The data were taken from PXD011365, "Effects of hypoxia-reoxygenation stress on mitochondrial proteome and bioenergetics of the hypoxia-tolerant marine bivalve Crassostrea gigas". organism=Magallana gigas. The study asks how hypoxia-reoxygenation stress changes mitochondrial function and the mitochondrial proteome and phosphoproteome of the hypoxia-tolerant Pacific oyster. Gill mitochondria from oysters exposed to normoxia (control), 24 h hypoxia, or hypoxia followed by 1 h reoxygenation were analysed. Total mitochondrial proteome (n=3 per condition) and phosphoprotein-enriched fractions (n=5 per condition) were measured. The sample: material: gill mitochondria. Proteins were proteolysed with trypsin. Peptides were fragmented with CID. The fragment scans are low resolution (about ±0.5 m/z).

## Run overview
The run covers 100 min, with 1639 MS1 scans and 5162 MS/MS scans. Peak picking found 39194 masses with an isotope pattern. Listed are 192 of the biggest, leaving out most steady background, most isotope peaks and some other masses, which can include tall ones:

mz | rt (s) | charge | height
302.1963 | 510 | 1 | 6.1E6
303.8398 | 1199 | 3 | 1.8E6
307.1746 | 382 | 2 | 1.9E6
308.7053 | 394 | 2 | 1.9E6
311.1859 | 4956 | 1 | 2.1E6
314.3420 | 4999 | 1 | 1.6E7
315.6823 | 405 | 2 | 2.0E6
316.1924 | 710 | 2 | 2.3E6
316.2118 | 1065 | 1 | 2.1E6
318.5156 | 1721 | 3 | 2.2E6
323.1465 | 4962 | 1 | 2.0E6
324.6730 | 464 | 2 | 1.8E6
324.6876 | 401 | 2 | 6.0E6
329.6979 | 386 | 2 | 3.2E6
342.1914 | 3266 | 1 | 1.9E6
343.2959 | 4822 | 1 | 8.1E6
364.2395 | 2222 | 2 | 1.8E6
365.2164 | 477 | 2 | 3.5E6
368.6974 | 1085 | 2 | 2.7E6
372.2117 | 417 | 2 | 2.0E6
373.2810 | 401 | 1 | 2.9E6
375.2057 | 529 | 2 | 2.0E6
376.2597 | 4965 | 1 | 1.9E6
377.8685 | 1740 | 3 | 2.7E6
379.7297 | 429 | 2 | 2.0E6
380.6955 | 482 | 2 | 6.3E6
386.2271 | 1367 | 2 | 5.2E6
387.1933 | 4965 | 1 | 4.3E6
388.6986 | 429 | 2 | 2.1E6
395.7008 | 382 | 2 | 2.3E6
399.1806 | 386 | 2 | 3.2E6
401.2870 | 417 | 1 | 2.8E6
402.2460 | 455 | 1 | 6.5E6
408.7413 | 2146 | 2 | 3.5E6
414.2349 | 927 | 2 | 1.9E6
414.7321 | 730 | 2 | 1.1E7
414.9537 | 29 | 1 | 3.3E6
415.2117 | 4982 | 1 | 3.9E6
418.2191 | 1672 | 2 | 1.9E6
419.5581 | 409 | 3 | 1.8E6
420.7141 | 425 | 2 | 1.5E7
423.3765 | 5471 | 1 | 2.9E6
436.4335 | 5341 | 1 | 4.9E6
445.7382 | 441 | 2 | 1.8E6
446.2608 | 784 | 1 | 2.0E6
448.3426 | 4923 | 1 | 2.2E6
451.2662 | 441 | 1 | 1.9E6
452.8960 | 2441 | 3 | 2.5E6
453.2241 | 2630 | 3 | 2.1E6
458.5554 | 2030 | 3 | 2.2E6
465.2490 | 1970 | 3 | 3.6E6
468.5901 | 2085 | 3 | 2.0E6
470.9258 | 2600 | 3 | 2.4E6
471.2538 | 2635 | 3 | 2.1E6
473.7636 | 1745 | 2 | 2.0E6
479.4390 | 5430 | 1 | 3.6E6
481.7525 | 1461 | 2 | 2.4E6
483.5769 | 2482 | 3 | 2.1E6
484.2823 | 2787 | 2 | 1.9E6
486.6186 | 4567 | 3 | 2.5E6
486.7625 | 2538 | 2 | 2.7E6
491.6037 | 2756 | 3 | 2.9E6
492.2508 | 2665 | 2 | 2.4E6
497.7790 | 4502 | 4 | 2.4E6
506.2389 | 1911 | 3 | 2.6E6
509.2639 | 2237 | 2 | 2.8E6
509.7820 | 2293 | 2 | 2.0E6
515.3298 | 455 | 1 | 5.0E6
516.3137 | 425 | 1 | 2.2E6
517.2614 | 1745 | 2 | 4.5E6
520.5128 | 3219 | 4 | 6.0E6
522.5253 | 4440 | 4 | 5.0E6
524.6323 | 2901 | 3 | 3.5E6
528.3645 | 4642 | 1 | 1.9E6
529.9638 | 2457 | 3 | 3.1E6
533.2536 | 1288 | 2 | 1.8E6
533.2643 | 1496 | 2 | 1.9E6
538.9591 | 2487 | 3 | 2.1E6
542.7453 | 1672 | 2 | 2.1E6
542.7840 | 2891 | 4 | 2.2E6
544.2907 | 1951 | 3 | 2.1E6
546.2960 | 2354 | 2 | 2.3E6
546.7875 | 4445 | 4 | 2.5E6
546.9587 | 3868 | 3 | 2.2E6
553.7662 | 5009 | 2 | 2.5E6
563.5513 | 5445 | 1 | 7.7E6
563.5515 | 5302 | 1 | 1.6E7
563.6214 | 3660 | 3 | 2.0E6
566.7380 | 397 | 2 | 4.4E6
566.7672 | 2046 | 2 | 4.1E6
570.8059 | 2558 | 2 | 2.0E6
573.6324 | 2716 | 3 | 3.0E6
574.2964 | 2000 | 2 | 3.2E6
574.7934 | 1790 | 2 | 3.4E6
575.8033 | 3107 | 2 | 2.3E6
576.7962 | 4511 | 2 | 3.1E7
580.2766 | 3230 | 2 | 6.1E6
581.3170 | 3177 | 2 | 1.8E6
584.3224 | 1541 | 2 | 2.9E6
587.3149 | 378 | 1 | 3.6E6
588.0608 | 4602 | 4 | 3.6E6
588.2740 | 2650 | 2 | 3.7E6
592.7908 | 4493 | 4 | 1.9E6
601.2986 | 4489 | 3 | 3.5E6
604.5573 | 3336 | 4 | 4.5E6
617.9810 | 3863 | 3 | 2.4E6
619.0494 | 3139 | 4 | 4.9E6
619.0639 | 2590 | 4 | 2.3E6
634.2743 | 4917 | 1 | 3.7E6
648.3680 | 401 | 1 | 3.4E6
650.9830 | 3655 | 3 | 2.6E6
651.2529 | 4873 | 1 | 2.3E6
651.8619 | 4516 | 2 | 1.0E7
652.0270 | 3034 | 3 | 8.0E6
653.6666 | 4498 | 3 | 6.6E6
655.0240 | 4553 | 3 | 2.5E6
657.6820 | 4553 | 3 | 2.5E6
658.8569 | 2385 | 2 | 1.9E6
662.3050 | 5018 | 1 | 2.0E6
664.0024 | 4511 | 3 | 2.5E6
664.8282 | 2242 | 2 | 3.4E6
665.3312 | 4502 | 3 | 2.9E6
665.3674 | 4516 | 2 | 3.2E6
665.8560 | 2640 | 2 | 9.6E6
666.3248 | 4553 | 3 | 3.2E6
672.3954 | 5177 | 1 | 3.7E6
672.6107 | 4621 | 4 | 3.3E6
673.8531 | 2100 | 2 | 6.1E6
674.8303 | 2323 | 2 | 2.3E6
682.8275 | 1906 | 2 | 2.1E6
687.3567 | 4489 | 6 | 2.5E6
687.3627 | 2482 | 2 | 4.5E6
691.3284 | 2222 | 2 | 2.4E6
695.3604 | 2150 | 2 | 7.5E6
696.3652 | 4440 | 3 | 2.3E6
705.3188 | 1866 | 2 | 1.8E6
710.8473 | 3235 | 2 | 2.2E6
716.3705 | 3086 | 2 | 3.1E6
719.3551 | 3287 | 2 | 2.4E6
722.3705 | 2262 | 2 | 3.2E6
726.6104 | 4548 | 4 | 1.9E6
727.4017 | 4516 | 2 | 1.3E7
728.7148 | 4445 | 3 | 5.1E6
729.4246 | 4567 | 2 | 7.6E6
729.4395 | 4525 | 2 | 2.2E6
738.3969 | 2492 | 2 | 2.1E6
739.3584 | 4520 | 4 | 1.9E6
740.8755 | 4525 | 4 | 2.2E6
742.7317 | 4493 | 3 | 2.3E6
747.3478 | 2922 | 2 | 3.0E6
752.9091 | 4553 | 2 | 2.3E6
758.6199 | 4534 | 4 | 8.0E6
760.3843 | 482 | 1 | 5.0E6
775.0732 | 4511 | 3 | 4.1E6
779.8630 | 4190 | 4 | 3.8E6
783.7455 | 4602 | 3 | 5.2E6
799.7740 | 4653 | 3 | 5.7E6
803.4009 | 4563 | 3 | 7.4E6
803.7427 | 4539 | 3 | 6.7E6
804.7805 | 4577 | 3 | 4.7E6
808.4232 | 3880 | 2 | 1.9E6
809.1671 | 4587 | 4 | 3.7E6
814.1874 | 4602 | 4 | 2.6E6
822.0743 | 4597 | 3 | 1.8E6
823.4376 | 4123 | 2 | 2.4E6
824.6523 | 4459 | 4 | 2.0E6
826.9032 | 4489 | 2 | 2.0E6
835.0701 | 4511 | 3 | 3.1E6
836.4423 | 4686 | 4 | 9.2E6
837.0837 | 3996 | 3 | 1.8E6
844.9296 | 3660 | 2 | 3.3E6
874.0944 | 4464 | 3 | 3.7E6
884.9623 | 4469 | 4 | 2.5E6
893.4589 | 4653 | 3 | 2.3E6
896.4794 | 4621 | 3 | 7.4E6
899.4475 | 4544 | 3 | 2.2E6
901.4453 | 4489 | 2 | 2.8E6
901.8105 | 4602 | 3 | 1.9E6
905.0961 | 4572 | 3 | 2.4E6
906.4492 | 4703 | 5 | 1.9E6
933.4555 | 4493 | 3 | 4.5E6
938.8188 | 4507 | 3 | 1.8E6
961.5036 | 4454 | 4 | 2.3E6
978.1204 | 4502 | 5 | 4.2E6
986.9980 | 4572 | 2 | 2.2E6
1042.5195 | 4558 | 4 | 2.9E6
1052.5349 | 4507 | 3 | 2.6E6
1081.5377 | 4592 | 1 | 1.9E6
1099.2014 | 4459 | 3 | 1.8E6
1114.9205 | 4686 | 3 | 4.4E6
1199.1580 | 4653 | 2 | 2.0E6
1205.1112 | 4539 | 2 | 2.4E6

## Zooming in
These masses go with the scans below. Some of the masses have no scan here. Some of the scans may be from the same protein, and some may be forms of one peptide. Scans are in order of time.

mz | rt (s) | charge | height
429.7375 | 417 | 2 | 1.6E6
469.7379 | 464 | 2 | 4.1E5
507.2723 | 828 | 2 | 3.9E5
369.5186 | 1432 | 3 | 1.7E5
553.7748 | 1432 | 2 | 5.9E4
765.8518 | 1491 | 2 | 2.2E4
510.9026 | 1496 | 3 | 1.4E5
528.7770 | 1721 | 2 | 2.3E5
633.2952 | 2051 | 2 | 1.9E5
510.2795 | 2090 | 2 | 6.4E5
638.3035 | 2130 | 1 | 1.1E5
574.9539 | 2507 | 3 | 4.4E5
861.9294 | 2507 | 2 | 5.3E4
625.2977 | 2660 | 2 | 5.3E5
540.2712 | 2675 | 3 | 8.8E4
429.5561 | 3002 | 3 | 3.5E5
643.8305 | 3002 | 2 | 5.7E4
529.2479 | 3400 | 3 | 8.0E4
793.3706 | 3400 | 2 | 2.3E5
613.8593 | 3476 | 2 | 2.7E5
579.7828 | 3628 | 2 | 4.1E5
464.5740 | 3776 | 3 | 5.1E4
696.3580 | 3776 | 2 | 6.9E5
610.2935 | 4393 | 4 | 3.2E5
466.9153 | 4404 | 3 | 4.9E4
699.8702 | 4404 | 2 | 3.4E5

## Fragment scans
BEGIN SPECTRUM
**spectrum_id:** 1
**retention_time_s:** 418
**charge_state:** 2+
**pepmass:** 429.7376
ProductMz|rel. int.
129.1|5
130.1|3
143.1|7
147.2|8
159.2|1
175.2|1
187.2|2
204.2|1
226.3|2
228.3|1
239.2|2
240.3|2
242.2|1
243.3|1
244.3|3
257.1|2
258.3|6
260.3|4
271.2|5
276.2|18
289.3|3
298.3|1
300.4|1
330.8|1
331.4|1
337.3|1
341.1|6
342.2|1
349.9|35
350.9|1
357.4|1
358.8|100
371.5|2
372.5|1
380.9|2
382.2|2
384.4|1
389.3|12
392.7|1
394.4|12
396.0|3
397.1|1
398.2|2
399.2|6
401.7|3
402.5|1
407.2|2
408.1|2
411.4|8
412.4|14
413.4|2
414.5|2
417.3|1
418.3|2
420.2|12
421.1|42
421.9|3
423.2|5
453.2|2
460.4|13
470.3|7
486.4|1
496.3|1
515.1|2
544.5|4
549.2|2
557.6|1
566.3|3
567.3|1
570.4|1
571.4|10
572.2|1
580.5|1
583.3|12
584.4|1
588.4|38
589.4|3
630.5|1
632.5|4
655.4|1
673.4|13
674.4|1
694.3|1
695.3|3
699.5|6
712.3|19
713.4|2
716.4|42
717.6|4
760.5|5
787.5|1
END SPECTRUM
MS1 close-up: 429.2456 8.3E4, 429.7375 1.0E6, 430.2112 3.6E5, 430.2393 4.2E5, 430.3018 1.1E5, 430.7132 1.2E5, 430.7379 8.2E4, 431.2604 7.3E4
Ions assigned: 129.1 y1-18, 143.1 b2, 147.2 y1, 258.3 y2-18, 271.2 b3, 276.2 y2, 349.9 y6-18^2, 358.8 y6^2, 389.3 y3, 394.4 y7^2, 399.2 b4, 421.1 prec-18^2, 453.2 b5-17, 460.4 y4, 470.3 b5, 566.3 b6-17, 567.3 b6-17 isotope, 571.4 y5-17, 572.2 y5-17 isotope, 583.3 b6, 584.4 b6 isotope, 588.4 y5, 589.4 y5 isotope, 695.3 b7-17, 699.5 y6-17, 712.3 b7, 713.4 b7 isotope, 716.4 y6, 717.6 y6 isotope
Putative peptide: AAQQAIEK 0.99
Protein: Aminopeptidase N (A0A8W8MFB7, Magallana gigas)

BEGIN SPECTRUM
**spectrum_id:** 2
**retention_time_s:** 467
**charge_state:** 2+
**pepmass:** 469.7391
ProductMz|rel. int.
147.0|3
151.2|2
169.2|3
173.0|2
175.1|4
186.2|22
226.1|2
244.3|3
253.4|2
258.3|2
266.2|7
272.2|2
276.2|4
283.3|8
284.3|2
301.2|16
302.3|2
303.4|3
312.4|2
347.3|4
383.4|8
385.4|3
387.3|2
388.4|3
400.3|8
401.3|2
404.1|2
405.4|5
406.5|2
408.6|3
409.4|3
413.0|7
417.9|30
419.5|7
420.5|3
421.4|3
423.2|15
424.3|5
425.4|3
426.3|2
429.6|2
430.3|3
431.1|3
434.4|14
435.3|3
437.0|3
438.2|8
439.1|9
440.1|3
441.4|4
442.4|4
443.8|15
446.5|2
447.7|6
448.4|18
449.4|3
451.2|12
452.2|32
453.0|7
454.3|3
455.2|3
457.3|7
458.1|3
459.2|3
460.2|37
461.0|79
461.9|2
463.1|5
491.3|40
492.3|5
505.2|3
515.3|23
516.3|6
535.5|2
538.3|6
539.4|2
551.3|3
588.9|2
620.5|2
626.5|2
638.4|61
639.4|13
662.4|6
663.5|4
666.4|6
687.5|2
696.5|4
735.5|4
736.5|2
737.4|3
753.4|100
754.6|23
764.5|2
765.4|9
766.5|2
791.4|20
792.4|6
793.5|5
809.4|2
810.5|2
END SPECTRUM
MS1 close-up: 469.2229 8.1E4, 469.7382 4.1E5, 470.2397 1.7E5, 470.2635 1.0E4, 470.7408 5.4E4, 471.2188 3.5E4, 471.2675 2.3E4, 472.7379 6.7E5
Ions assigned: 169.2 b2-17, 175.1 y1, 186.2 b2, 258.3 y2-18, 276.2 y2, 283.3 b3-18, 301.2 b3, 347.3 y3, 430.3 b4-18, 434.4 y4, 435.3 y4 isotope, 448.4 b4, 449.4 b4 isotope, 461.0 prec-18^2, 491.3 y5, 492.3 y5 isotope, 505.2 b5, 638.4 y6, 639.4 y6 isotope, 735.5 y7-18, 736.5 y7-18 isotope, 753.4 y7, 754.6 y7 isotope
Putative peptide: GKDFGSATR 0.99
Protein: Aminopeptidase N (A0A8W8MFB7, Magallana gigas)

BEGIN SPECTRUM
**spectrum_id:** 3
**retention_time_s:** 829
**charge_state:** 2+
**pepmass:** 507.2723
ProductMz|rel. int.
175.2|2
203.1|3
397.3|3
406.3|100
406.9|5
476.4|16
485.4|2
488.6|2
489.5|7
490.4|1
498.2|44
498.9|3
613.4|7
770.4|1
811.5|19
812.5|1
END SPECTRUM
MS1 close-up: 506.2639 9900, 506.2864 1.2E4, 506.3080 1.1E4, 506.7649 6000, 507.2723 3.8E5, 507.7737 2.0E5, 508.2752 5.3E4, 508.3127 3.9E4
Ions assigned: 203.1 b2, 397.3 y7-18^2, 406.3 y7^2, 613.4 y5, 811.5 y7, 812.5 y7 isotope
Putative peptide: TTPTPQVNR 0.98
Protein: Aminopeptidase N (A0A8W8MFB7, Magallana gigas)

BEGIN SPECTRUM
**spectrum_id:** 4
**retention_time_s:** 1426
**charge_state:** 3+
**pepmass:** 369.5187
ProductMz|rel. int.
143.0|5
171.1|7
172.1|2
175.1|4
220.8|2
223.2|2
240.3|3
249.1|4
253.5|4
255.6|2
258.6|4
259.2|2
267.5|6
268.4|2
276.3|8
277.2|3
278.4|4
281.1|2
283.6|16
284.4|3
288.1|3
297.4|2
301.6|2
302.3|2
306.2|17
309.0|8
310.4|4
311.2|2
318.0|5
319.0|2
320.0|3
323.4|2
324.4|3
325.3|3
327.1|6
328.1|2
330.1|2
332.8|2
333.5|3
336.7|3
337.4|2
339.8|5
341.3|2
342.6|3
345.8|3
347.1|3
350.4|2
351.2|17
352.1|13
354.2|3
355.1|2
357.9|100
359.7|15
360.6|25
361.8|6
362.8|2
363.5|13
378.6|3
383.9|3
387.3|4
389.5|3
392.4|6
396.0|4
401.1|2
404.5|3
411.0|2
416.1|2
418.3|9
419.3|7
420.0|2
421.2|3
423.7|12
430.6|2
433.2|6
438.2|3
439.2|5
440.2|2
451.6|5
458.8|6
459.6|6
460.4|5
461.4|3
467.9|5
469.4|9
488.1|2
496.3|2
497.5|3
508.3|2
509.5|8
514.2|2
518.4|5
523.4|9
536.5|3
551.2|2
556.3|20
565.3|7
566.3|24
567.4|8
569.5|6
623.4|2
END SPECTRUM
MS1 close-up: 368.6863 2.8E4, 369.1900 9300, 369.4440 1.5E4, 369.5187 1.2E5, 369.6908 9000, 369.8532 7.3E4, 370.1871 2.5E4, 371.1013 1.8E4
Ions assigned: 306.2 y2, 469.4 y3, 556.3 y4
Putative peptide: ATHLQSYMR 0.99
Protein: Aminopeptidase N (A0A8W8MFB7, Magallana gigas)

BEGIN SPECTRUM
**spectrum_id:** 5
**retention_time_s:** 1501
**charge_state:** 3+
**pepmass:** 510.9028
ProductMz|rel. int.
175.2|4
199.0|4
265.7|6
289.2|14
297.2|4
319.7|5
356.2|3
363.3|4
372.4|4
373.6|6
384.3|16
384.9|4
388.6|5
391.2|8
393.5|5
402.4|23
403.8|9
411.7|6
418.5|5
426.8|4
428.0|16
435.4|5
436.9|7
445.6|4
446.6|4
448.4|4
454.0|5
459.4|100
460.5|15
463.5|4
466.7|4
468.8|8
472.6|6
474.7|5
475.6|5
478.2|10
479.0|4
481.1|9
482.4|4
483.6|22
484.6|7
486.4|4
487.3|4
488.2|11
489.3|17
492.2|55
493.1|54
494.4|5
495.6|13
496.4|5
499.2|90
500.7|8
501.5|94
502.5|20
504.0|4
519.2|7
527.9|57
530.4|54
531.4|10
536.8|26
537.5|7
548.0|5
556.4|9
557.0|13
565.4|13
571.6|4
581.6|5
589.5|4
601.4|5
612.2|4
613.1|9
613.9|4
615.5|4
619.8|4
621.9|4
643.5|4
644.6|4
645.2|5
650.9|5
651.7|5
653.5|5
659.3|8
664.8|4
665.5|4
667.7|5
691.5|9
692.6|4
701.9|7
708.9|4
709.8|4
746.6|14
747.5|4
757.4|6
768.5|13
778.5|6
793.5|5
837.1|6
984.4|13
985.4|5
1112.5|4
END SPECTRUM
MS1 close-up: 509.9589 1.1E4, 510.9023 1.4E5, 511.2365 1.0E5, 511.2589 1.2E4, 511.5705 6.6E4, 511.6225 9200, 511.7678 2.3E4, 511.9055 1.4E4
Ions assigned: 175.2 y1, 289.2 y2, 384.3 b6-18^2 or y3-18, 402.4 y3, 459.4 y4, 460.5 y4 isotope, 492.2 b8-18^2, 501.5 b8^2, 527.9 b9-18^2, 530.4 y5, 531.4 y5 isotope, 536.8 b9^2, 556.4 b10-18^2, 565.4 b10^2, 613.1 b11-18^2, 621.9 b11^2, 701.9 y12^2, 746.6 y7, 747.5 y7 isotope, 984.4 b8-17, 985.4 b8-17 isotope
Putative peptide: QNFHEESEAGINR 0.99
Protein: Ferritin (CGI_10016317, K1QAG9, Magallana gigas)

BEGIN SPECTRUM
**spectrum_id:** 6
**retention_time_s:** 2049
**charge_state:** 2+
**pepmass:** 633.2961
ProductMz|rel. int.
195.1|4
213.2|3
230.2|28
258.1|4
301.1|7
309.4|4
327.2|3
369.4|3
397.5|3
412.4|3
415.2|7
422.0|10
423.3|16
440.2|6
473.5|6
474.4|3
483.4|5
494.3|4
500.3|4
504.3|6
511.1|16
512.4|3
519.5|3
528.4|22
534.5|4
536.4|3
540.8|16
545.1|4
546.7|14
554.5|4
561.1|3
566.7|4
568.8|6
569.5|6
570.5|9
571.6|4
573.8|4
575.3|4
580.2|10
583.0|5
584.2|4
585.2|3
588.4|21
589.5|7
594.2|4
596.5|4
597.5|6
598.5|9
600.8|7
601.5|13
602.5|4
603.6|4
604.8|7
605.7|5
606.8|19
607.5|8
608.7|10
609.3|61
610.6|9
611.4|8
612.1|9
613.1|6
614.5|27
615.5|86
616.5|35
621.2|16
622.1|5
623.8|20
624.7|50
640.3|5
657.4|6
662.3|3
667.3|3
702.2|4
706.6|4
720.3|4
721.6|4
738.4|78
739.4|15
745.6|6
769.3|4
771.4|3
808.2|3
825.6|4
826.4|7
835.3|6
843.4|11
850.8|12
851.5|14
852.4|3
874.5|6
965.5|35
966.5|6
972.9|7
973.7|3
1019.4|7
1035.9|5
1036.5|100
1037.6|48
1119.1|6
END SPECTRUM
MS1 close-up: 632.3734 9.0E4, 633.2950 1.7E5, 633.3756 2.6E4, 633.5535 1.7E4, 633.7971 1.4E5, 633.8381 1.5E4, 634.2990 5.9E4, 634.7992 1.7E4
Ions assigned: 213.2 b2-17, 230.2 b2, 415.2 b4, 423.3 y3, 500.3 a5, 528.4 b5, 609.3 y4, 624.7 prec-18^2, 640.3 b6-17, 657.4 b6, 720.3 y5-18, 738.4 y5, 739.4 y5 isotope, 826.4 b7-17, 843.4 b7, 851.5 y6, 852.4 y6 isotope, 965.5 y7, 966.5 y7 isotope, 1036.5 y8, 1037.6 y8 isotope
Putative peptide: TQANIEWM(ox)EK 0.99
Protein: Aminopeptidase N (A0A8W8MFB7, Magallana gigas)

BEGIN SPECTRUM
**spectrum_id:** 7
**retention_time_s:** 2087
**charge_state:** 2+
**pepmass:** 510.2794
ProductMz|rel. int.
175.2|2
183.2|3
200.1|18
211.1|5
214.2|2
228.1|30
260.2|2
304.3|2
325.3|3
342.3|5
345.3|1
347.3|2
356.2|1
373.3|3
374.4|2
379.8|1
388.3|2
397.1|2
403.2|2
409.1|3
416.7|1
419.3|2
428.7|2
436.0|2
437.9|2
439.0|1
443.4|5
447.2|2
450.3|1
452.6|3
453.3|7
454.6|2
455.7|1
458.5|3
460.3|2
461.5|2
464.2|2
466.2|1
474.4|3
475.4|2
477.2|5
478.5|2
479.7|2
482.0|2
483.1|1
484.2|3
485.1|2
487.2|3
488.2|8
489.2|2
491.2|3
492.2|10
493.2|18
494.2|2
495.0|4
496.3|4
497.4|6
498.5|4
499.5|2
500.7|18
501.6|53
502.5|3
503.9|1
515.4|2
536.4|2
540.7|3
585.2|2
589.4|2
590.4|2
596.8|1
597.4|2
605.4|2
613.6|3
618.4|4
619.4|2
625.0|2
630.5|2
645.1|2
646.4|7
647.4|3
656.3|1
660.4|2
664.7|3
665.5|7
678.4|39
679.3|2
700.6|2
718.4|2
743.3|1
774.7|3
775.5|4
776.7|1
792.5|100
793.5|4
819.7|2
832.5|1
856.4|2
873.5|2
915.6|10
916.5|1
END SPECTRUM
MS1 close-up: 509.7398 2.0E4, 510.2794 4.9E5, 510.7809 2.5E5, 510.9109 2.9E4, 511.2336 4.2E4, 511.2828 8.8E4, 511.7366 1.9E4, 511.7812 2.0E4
Ions assigned: 200.1 a2, 211.1 b2-17, 228.1 b2, 260.2 y2, 325.3 b3-17, 342.3 b3, 487.2 b4-18, 488.2 b4-17, 489.2 b4-17 isotope, 497.4 y5-18, 501.6 prec-18^2, 678.4 y6, 679.3 y6 isotope, 775.5 y7-17, 792.5 y7, 793.5 y7 isotope, 873.5 b8
Putative peptide: NLNYPASIK 0.99
Protein: Aminopeptidase N (A0A8W8MFB7, Magallana gigas)

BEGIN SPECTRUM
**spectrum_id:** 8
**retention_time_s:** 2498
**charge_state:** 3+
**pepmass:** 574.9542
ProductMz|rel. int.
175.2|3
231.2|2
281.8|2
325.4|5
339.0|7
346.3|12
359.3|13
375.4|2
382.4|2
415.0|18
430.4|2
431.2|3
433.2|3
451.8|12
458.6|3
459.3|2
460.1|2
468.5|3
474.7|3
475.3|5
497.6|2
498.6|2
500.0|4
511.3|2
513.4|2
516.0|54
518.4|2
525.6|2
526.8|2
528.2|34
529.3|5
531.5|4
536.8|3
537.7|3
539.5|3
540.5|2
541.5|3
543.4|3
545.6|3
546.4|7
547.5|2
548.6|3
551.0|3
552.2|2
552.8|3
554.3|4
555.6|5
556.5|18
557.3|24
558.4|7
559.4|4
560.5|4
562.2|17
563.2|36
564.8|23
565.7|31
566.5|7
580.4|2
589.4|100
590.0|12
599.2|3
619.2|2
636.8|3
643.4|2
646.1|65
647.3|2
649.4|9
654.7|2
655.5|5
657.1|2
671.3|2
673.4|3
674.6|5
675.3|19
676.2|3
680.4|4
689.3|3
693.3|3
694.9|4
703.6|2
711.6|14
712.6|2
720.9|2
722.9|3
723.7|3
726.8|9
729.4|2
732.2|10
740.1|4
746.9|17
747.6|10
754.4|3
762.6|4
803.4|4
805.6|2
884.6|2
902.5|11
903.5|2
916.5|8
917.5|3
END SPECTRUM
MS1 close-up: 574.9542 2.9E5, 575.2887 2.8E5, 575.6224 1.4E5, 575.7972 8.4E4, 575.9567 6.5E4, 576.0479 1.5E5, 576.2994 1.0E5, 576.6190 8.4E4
Ions assigned: 175.2 y1, 231.2 b2, 346.3 y3, 433.2 b4, 451.8 y9^2, 475.3 y4, 516.0 y10^2, 528.2 b5-18, 529.3 b5-18 isotope, 546.4 b5, 547.5 b5 isotope, 562.2 y5, 589.4 y11^2, 646.1 y12^2, 649.4 y6, 675.3 b6-18, 676.2 b6-18 isotope, 693.3 b6, 711.6 y13^2, 746.9 y14^2, 902.5 y9, 903.5 y9 isotope
Putative peptide: ETAMLFKPGVSSEGNR 0.99
Protein: Aminopeptidase N (A0A8W8MFB7, Magallana gigas)

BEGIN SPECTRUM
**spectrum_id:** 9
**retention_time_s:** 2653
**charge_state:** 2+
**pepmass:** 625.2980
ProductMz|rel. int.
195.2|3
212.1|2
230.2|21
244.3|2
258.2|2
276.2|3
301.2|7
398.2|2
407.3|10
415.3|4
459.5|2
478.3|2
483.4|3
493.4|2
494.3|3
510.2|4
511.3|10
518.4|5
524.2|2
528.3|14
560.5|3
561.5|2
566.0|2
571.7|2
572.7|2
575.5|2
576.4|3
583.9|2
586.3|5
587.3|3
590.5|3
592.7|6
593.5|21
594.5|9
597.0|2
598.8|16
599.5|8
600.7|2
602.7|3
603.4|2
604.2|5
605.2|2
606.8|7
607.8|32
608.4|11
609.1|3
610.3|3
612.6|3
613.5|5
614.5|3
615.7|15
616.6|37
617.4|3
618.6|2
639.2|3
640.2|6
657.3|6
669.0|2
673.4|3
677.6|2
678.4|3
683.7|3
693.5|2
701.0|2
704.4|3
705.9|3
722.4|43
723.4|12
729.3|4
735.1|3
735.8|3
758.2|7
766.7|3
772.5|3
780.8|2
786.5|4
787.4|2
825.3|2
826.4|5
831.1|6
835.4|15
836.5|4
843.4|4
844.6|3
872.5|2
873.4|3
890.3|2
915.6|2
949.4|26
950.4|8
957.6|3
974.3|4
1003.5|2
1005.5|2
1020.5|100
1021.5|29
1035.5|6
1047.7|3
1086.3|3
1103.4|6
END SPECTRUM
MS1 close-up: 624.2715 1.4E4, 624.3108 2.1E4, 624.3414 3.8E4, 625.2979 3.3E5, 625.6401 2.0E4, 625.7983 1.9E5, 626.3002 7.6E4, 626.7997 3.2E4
Relative to scan 6, this peptide measures about 16.00 Da lighter. Shared peaks include that scan's b2, b4, b5, b6 and b7. Shifted by that mass: scan 6's y3 to 407.3, y4 to 593.5, y5 to 722.4, y6 to 835.4, y7 to 949.4.
Ions assigned: 230.2 b2, 276.2 y2, 301.2 b3, 398.2 b4-17, 407.3 y3, 415.3 b4, 511.3 b5-17, 528.3 b5, 593.5 y4, 594.5 y4 isotope, 616.6 prec-18^2, 657.3 b6, 704.4 y5-18, 722.4 y5, 723.4 y5 isotope, 826.4 b7-17, 835.4 y6, 836.5 y6 isotope, 843.4 b7, 949.4 y7, 950.4 y7 isotope, 1020.5 y8, 1021.5 y8 isotope
Putative peptide: TQANIEWMEK 0.99
Protein: Aminopeptidase N (A0A8W8MFB7, Magallana gigas)

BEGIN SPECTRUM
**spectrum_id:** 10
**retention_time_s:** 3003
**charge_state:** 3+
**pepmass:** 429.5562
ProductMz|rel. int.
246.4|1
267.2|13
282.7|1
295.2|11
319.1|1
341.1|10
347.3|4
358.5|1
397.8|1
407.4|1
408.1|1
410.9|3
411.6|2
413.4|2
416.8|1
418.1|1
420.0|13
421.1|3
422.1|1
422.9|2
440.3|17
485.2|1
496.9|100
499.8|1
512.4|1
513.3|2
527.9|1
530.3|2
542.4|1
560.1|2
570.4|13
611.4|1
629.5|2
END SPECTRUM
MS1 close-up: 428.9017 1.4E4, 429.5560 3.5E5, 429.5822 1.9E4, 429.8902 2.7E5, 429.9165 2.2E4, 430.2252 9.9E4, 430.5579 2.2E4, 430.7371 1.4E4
Ions assigned: 267.2 a2, 295.2 b2, 347.3 y5^2, 411.6 y6^2, 440.3 y7^2, 496.9 y8^2, 570.4 y9^2
Putative peptide: FFLGEENFRK 0.99
Protein: Aminopeptidase N (A0A8W8MFB7, Magallana gigas)

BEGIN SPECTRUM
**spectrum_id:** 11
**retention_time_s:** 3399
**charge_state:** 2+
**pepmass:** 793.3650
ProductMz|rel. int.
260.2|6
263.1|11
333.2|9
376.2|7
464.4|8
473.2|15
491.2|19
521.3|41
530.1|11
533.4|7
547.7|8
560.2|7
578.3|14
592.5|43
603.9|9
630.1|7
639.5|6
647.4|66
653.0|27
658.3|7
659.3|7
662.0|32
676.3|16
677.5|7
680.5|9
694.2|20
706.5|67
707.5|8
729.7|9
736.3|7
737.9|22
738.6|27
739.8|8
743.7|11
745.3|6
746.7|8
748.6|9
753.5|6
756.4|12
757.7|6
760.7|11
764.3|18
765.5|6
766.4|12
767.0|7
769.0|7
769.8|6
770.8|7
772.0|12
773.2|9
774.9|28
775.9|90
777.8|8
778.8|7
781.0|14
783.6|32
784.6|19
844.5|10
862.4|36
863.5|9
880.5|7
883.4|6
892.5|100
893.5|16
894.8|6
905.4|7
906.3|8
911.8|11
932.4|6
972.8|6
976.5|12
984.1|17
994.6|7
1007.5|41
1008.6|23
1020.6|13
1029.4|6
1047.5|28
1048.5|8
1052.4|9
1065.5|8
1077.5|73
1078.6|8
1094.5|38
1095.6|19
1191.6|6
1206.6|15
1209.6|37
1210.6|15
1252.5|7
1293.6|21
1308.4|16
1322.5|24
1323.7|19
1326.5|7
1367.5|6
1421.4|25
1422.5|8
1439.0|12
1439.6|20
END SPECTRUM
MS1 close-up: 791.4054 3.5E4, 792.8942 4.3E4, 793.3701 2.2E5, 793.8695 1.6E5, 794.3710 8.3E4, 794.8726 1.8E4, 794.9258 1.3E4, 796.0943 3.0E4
Ions assigned: 260.2 y2, 464.4 y4, 491.2 b4-18, 521.3 y5, 592.5 y6, 603.9 y11^2, 647.4 y12^2, 676.3 b6-18, 677.5 b6-18 isotope, 694.2 b6, 706.5 y7, 707.5 y7 isotope, 862.4 b7-18, 863.5 b7-18 isotope, 880.5 b7, 892.5 y8, 893.5 y8 isotope, 976.5 b8-18, 1020.6 y9, 1047.5 b9-18, 1048.5 b9-18 isotope, 1065.5 b9, 1077.5 y10, 1078.6 y10 isotope, 1206.6 y11, 1293.6 y12, 1326.5 b12, 1439.6 b13
Putative peptide: EYSEGQWNAGGFIK 0.99
Protein: Aminopeptidase N (A0A8W8MFB7, Magallana gigas)

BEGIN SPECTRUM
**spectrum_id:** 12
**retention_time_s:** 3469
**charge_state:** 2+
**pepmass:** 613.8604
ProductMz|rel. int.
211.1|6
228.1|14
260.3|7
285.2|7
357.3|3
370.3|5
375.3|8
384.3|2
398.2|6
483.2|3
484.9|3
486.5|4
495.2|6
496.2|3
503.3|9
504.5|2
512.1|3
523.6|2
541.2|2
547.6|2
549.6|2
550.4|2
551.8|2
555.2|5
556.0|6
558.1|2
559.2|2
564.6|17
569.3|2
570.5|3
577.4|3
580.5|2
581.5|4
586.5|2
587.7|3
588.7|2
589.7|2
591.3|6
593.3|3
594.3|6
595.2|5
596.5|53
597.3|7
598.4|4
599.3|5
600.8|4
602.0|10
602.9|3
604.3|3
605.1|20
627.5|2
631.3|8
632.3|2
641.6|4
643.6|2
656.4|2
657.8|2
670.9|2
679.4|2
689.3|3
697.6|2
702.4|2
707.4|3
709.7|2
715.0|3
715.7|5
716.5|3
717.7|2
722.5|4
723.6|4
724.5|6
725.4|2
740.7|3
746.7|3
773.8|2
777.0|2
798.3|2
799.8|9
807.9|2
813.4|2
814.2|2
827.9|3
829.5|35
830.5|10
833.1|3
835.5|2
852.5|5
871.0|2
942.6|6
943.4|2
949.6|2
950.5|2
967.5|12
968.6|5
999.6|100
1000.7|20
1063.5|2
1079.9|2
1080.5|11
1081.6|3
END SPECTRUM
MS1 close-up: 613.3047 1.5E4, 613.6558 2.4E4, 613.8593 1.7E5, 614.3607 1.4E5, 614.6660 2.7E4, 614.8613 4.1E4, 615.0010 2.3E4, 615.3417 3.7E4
Ions assigned: 211.1 b2-17, 228.1 b2, 260.3 y2, 285.2 b3, 357.3 y3-18, 370.3 a4, 375.3 y3, 398.2 b4, 495.2 b5-17, 503.3 y4, 564.6 y10^2, 593.3 b6-18, 594.3 b6-17, 599.3 y5-17, 605.1 prec-18^2, 707.4 b7-17, 724.5 b7, 725.4 b7 isotope, 829.5 y7, 830.5 y7 isotope, 835.5 b8-17, 852.5 b8, 942.6 y8, 943.4 y8 isotope, 949.6 b9-18, 967.5 b9, 968.6 b9 isotope, 999.6 y9, 1000.7 y9 isotope, 1063.5 b10-17, 1080.5 b10, 1081.6 b10 isotope
Putative peptide: VQGINVLQDLK 0.99
Protein: Calponin-homology (CH) domain-containing protein (A0A8W8J0D5, Magallana gigas)

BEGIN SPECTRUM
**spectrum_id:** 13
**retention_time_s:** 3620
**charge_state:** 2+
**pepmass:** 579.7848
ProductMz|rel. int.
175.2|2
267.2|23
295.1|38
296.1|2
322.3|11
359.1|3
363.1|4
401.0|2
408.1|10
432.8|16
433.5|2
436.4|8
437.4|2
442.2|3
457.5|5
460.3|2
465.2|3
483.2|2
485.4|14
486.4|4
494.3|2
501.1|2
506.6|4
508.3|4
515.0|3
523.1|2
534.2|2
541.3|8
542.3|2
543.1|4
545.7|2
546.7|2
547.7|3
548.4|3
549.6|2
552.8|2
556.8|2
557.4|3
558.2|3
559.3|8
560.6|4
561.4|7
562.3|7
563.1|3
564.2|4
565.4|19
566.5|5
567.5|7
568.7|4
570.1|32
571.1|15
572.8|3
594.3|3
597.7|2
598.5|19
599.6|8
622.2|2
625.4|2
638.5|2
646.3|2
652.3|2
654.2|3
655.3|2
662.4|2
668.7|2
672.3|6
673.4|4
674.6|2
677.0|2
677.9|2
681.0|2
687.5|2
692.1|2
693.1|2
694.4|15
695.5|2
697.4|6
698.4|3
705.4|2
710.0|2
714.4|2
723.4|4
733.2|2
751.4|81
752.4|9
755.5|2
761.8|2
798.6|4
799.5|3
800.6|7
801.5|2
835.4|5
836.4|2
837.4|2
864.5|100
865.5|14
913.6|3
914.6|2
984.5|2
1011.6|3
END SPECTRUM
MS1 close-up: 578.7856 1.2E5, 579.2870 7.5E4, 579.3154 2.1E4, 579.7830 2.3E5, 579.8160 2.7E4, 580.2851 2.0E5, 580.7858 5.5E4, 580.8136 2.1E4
Ions assigned: 175.2 y1, 267.2 a2, 295.1 b2, 322.3 y2, 408.1 b3, 432.8 y7^2, 436.4 y3, 565.4 y4, 566.5 y4 isotope, 594.3 b5, 694.4 y5, 695.5 y5 isotope, 723.4 b6, 751.4 y6, 752.4 y6 isotope, 837.4 b7, 864.5 y7, 865.5 y7 isotope, 984.5 b8, 1011.6 y8
Putative peptide: FFLGEENFR 0.99
Protein: Aminopeptidase N (A0A8W8MFB7, Magallana gigas)

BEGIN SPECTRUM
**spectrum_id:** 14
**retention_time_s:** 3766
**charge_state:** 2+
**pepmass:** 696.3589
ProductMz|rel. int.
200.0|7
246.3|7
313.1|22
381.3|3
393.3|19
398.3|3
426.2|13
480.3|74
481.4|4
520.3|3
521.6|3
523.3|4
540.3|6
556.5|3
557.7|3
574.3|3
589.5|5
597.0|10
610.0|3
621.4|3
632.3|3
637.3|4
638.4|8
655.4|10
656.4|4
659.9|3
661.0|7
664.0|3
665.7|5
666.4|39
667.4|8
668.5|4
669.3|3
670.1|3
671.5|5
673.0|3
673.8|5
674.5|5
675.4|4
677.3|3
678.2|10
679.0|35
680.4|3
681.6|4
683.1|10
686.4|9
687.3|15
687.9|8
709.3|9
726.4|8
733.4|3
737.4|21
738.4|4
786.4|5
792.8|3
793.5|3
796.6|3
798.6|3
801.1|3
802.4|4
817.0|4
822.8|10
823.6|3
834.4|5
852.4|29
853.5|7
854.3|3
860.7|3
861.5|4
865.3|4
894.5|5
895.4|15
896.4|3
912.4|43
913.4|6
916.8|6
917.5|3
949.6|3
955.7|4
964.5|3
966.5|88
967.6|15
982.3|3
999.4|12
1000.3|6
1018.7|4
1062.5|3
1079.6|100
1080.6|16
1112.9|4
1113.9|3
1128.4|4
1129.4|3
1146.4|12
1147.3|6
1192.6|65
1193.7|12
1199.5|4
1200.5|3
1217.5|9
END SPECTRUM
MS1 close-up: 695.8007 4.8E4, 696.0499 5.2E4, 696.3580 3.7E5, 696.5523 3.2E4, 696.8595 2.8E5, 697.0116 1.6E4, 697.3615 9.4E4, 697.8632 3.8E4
Ions assigned: 200.0 b2, 246.3 y2, 313.1 b3, 393.3 y3, 398.3 a4, 426.2 b4, 480.3 y4, 481.4 y4 isotope, 523.3 b5-17, 540.3 b5, 597.0 y10^2, 637.3 b6-18, 638.4 b6-17, 655.4 b6, 656.4 b6 isotope, 666.4 y5, 667.4 y5 isotope, 687.3 prec-18^2, 709.3 b7-17, 726.4 b7, 737.4 y6, 738.4 y6 isotope, 834.4 y7-18, 852.4 y7, 853.5 y7 isotope, 894.5 b8-18, 895.4 b8-17, 896.4 b8-17 isotope, 912.4 b8, 913.4 b8 isotope, 966.5 y8, 967.6 y8 isotope, 999.4 b9, 1000.3 b9 isotope, 1062.5 y9-17, 1079.6 y9, 1080.6 y9 isotope, 1146.4 b10, 1147.3 b10 isotope, 1192.6 y10, 1193.7 y10 isotope, 1199.5 b11-18, 1217.5 b11
Putative peptide: AQIINDAWSFAR 0.99
Protein: Aminopeptidase N (A0A8W8MFB7, Magallana gigas)

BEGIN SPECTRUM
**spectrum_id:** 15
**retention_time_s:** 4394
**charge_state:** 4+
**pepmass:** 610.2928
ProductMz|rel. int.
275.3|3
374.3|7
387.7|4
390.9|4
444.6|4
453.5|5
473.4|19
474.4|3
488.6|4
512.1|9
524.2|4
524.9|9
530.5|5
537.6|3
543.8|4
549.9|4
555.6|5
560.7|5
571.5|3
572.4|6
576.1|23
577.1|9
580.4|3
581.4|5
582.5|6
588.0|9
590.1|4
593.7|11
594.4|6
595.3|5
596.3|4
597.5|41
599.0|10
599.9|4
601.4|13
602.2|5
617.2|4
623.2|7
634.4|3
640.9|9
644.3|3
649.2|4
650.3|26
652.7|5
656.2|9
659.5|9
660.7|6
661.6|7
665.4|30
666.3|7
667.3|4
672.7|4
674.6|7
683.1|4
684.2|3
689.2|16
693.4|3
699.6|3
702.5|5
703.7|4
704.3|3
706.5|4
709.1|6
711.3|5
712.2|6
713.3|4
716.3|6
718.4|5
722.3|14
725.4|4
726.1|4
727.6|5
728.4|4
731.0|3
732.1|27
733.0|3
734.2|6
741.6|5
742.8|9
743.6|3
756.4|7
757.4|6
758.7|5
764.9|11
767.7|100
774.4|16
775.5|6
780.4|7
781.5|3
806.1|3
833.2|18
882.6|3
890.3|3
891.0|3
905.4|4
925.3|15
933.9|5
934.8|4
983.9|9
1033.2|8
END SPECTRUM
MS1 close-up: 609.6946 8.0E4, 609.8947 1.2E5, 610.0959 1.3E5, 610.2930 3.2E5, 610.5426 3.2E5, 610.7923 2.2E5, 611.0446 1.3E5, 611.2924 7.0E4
Ions assigned: 374.3 y3, 473.4 y4, 474.4 y4 isotope, 512.1 b13^3, 524.9 b9^2, 656.2 b17^3, 659.5 y6, 665.4 b11-18^2, 689.2 b18^3, 722.3 b19^3, 732.1 b12^2, 764.9 b20^3 or y20-18^3, 767.7 b13^2, 774.4 y7, 775.5 y7 isotope, 833.2 b14^2, 983.9 b17^2, 1033.2 b18^2
Putative peptide: KYGNAFHDDLWDAMDSVVVQK 0.99
Protein: Aminopeptidase N (A0A8W8MFB7, Magallana gigas)

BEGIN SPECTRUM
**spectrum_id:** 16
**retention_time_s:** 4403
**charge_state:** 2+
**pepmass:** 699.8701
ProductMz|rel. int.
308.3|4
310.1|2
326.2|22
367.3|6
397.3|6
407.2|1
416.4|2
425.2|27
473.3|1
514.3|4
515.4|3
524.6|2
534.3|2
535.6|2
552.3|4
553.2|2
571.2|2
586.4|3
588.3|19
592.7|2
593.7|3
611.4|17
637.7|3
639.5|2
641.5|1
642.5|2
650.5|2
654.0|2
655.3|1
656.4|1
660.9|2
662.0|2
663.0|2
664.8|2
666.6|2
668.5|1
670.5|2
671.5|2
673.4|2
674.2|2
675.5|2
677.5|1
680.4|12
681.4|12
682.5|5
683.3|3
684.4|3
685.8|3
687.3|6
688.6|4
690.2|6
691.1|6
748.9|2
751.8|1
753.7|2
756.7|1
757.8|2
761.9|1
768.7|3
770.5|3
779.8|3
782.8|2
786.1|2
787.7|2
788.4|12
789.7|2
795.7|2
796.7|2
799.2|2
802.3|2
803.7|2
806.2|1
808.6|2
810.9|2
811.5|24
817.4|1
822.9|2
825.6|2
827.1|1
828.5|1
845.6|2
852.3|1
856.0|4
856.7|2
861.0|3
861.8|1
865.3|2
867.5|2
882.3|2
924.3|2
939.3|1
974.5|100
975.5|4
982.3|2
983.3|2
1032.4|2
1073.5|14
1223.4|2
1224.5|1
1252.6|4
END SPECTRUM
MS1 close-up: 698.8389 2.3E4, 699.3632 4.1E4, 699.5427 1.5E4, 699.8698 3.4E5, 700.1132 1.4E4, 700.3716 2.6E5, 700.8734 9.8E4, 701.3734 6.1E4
Ions assigned: 326.2 b3, 367.3 y3, 425.2 b4, 514.3 y4, 588.3 b5, 611.4 y5, 642.5 y11^2, 680.4 y6-18, 770.5 b7-18, 788.4 b7, 811.5 y7, 974.5 y8, 975.5 y8 isotope, 1073.5 y9, 1252.6 b11
Putative peptide: DPLVYISPFGYK 0.99
Protein: Aminopeptidase N (A0A8W8MFB7, Magallana gigas)

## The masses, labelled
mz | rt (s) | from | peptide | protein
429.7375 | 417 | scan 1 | AAQQAIEK | Aminopeptidase N (A0A8W8MFB7)
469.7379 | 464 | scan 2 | GKDFGSATR | Aminopeptidase N (A0A8W8MFB7)
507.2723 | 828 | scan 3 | TTPTPQVNR | Aminopeptidase N (A0A8W8MFB7)
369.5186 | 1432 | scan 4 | ATHLQSYMR | Aminopeptidase N (A0A8W8MFB7)
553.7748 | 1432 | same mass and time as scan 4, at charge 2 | ATHLQSYMR | Aminopeptidase N (A0A8W8MFB7)
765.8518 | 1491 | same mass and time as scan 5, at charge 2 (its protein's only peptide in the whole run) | QNFHEESEAGINR | Ferritin (K1QAG9) (rests on one peptide)
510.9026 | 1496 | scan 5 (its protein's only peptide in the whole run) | QNFHEESEAGINR | Ferritin (K1QAG9) (rests on one peptide)
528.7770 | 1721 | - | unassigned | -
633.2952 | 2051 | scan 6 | TQANIEWM(ox)EK | Aminopeptidase N (A0A8W8MFB7)
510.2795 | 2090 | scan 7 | NLNYPASIK | Aminopeptidase N (A0A8W8MFB7)
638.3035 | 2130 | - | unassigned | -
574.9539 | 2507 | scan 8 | ETAMLFKPGVSSEGNR | Aminopeptidase N (A0A8W8MFB7)
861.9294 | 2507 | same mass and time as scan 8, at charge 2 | ETAMLFKPGVSSEGNR | Aminopeptidase N (A0A8W8MFB7)
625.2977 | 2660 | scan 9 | TQANIEWMEK | Aminopeptidase N (A0A8W8MFB7)
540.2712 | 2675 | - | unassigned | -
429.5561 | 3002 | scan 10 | FFLGEENFRK | Aminopeptidase N (A0A8W8MFB7)
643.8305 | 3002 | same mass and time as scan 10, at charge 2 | FFLGEENFRK | Aminopeptidase N (A0A8W8MFB7)
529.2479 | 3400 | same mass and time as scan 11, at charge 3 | EYSEGQWNAGGFIK | Aminopeptidase N (A0A8W8MFB7)
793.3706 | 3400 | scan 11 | EYSEGQWNAGGFIK | Aminopeptidase N (A0A8W8MFB7)
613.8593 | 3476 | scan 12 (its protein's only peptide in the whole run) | VQGINVLQDLK | Calponin-homology (CH) domain-containing protein (A0A8W8J0D5) (rests on one peptide)
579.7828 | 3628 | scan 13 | FFLGEENFR | Aminopeptidase N (A0A8W8MFB7)
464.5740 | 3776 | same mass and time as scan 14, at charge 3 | AQIINDAWSFAR | Aminopeptidase N (A0A8W8MFB7)
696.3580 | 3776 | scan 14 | AQIINDAWSFAR | Aminopeptidase N (A0A8W8MFB7)
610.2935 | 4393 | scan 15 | KYGNAFHDDLWDAMDSVVVQK | Aminopeptidase N (A0A8W8MFB7)
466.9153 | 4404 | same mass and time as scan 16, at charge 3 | DPLVYISPFGYK | Aminopeptidase N (A0A8W8MFB7)
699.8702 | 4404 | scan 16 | DPLVYISPFGYK | Aminopeptidase N (A0A8W8MFB7)

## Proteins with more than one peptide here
- Scans 1, 2, 3, 4, 6, 7, 8, 9, 10, 11, 13, 14, 15 and 16: 13 peptides of Aminopeptidase N (A0A8W8MFB7, Magallana gigas). These scans cover residues 2753-2779, 2791-2799, 3082-3097, 3204-3213, 3223-3252, 3292-3303, 3385-3396, 3466-3474 and 3611-3624 of its 3686 residues.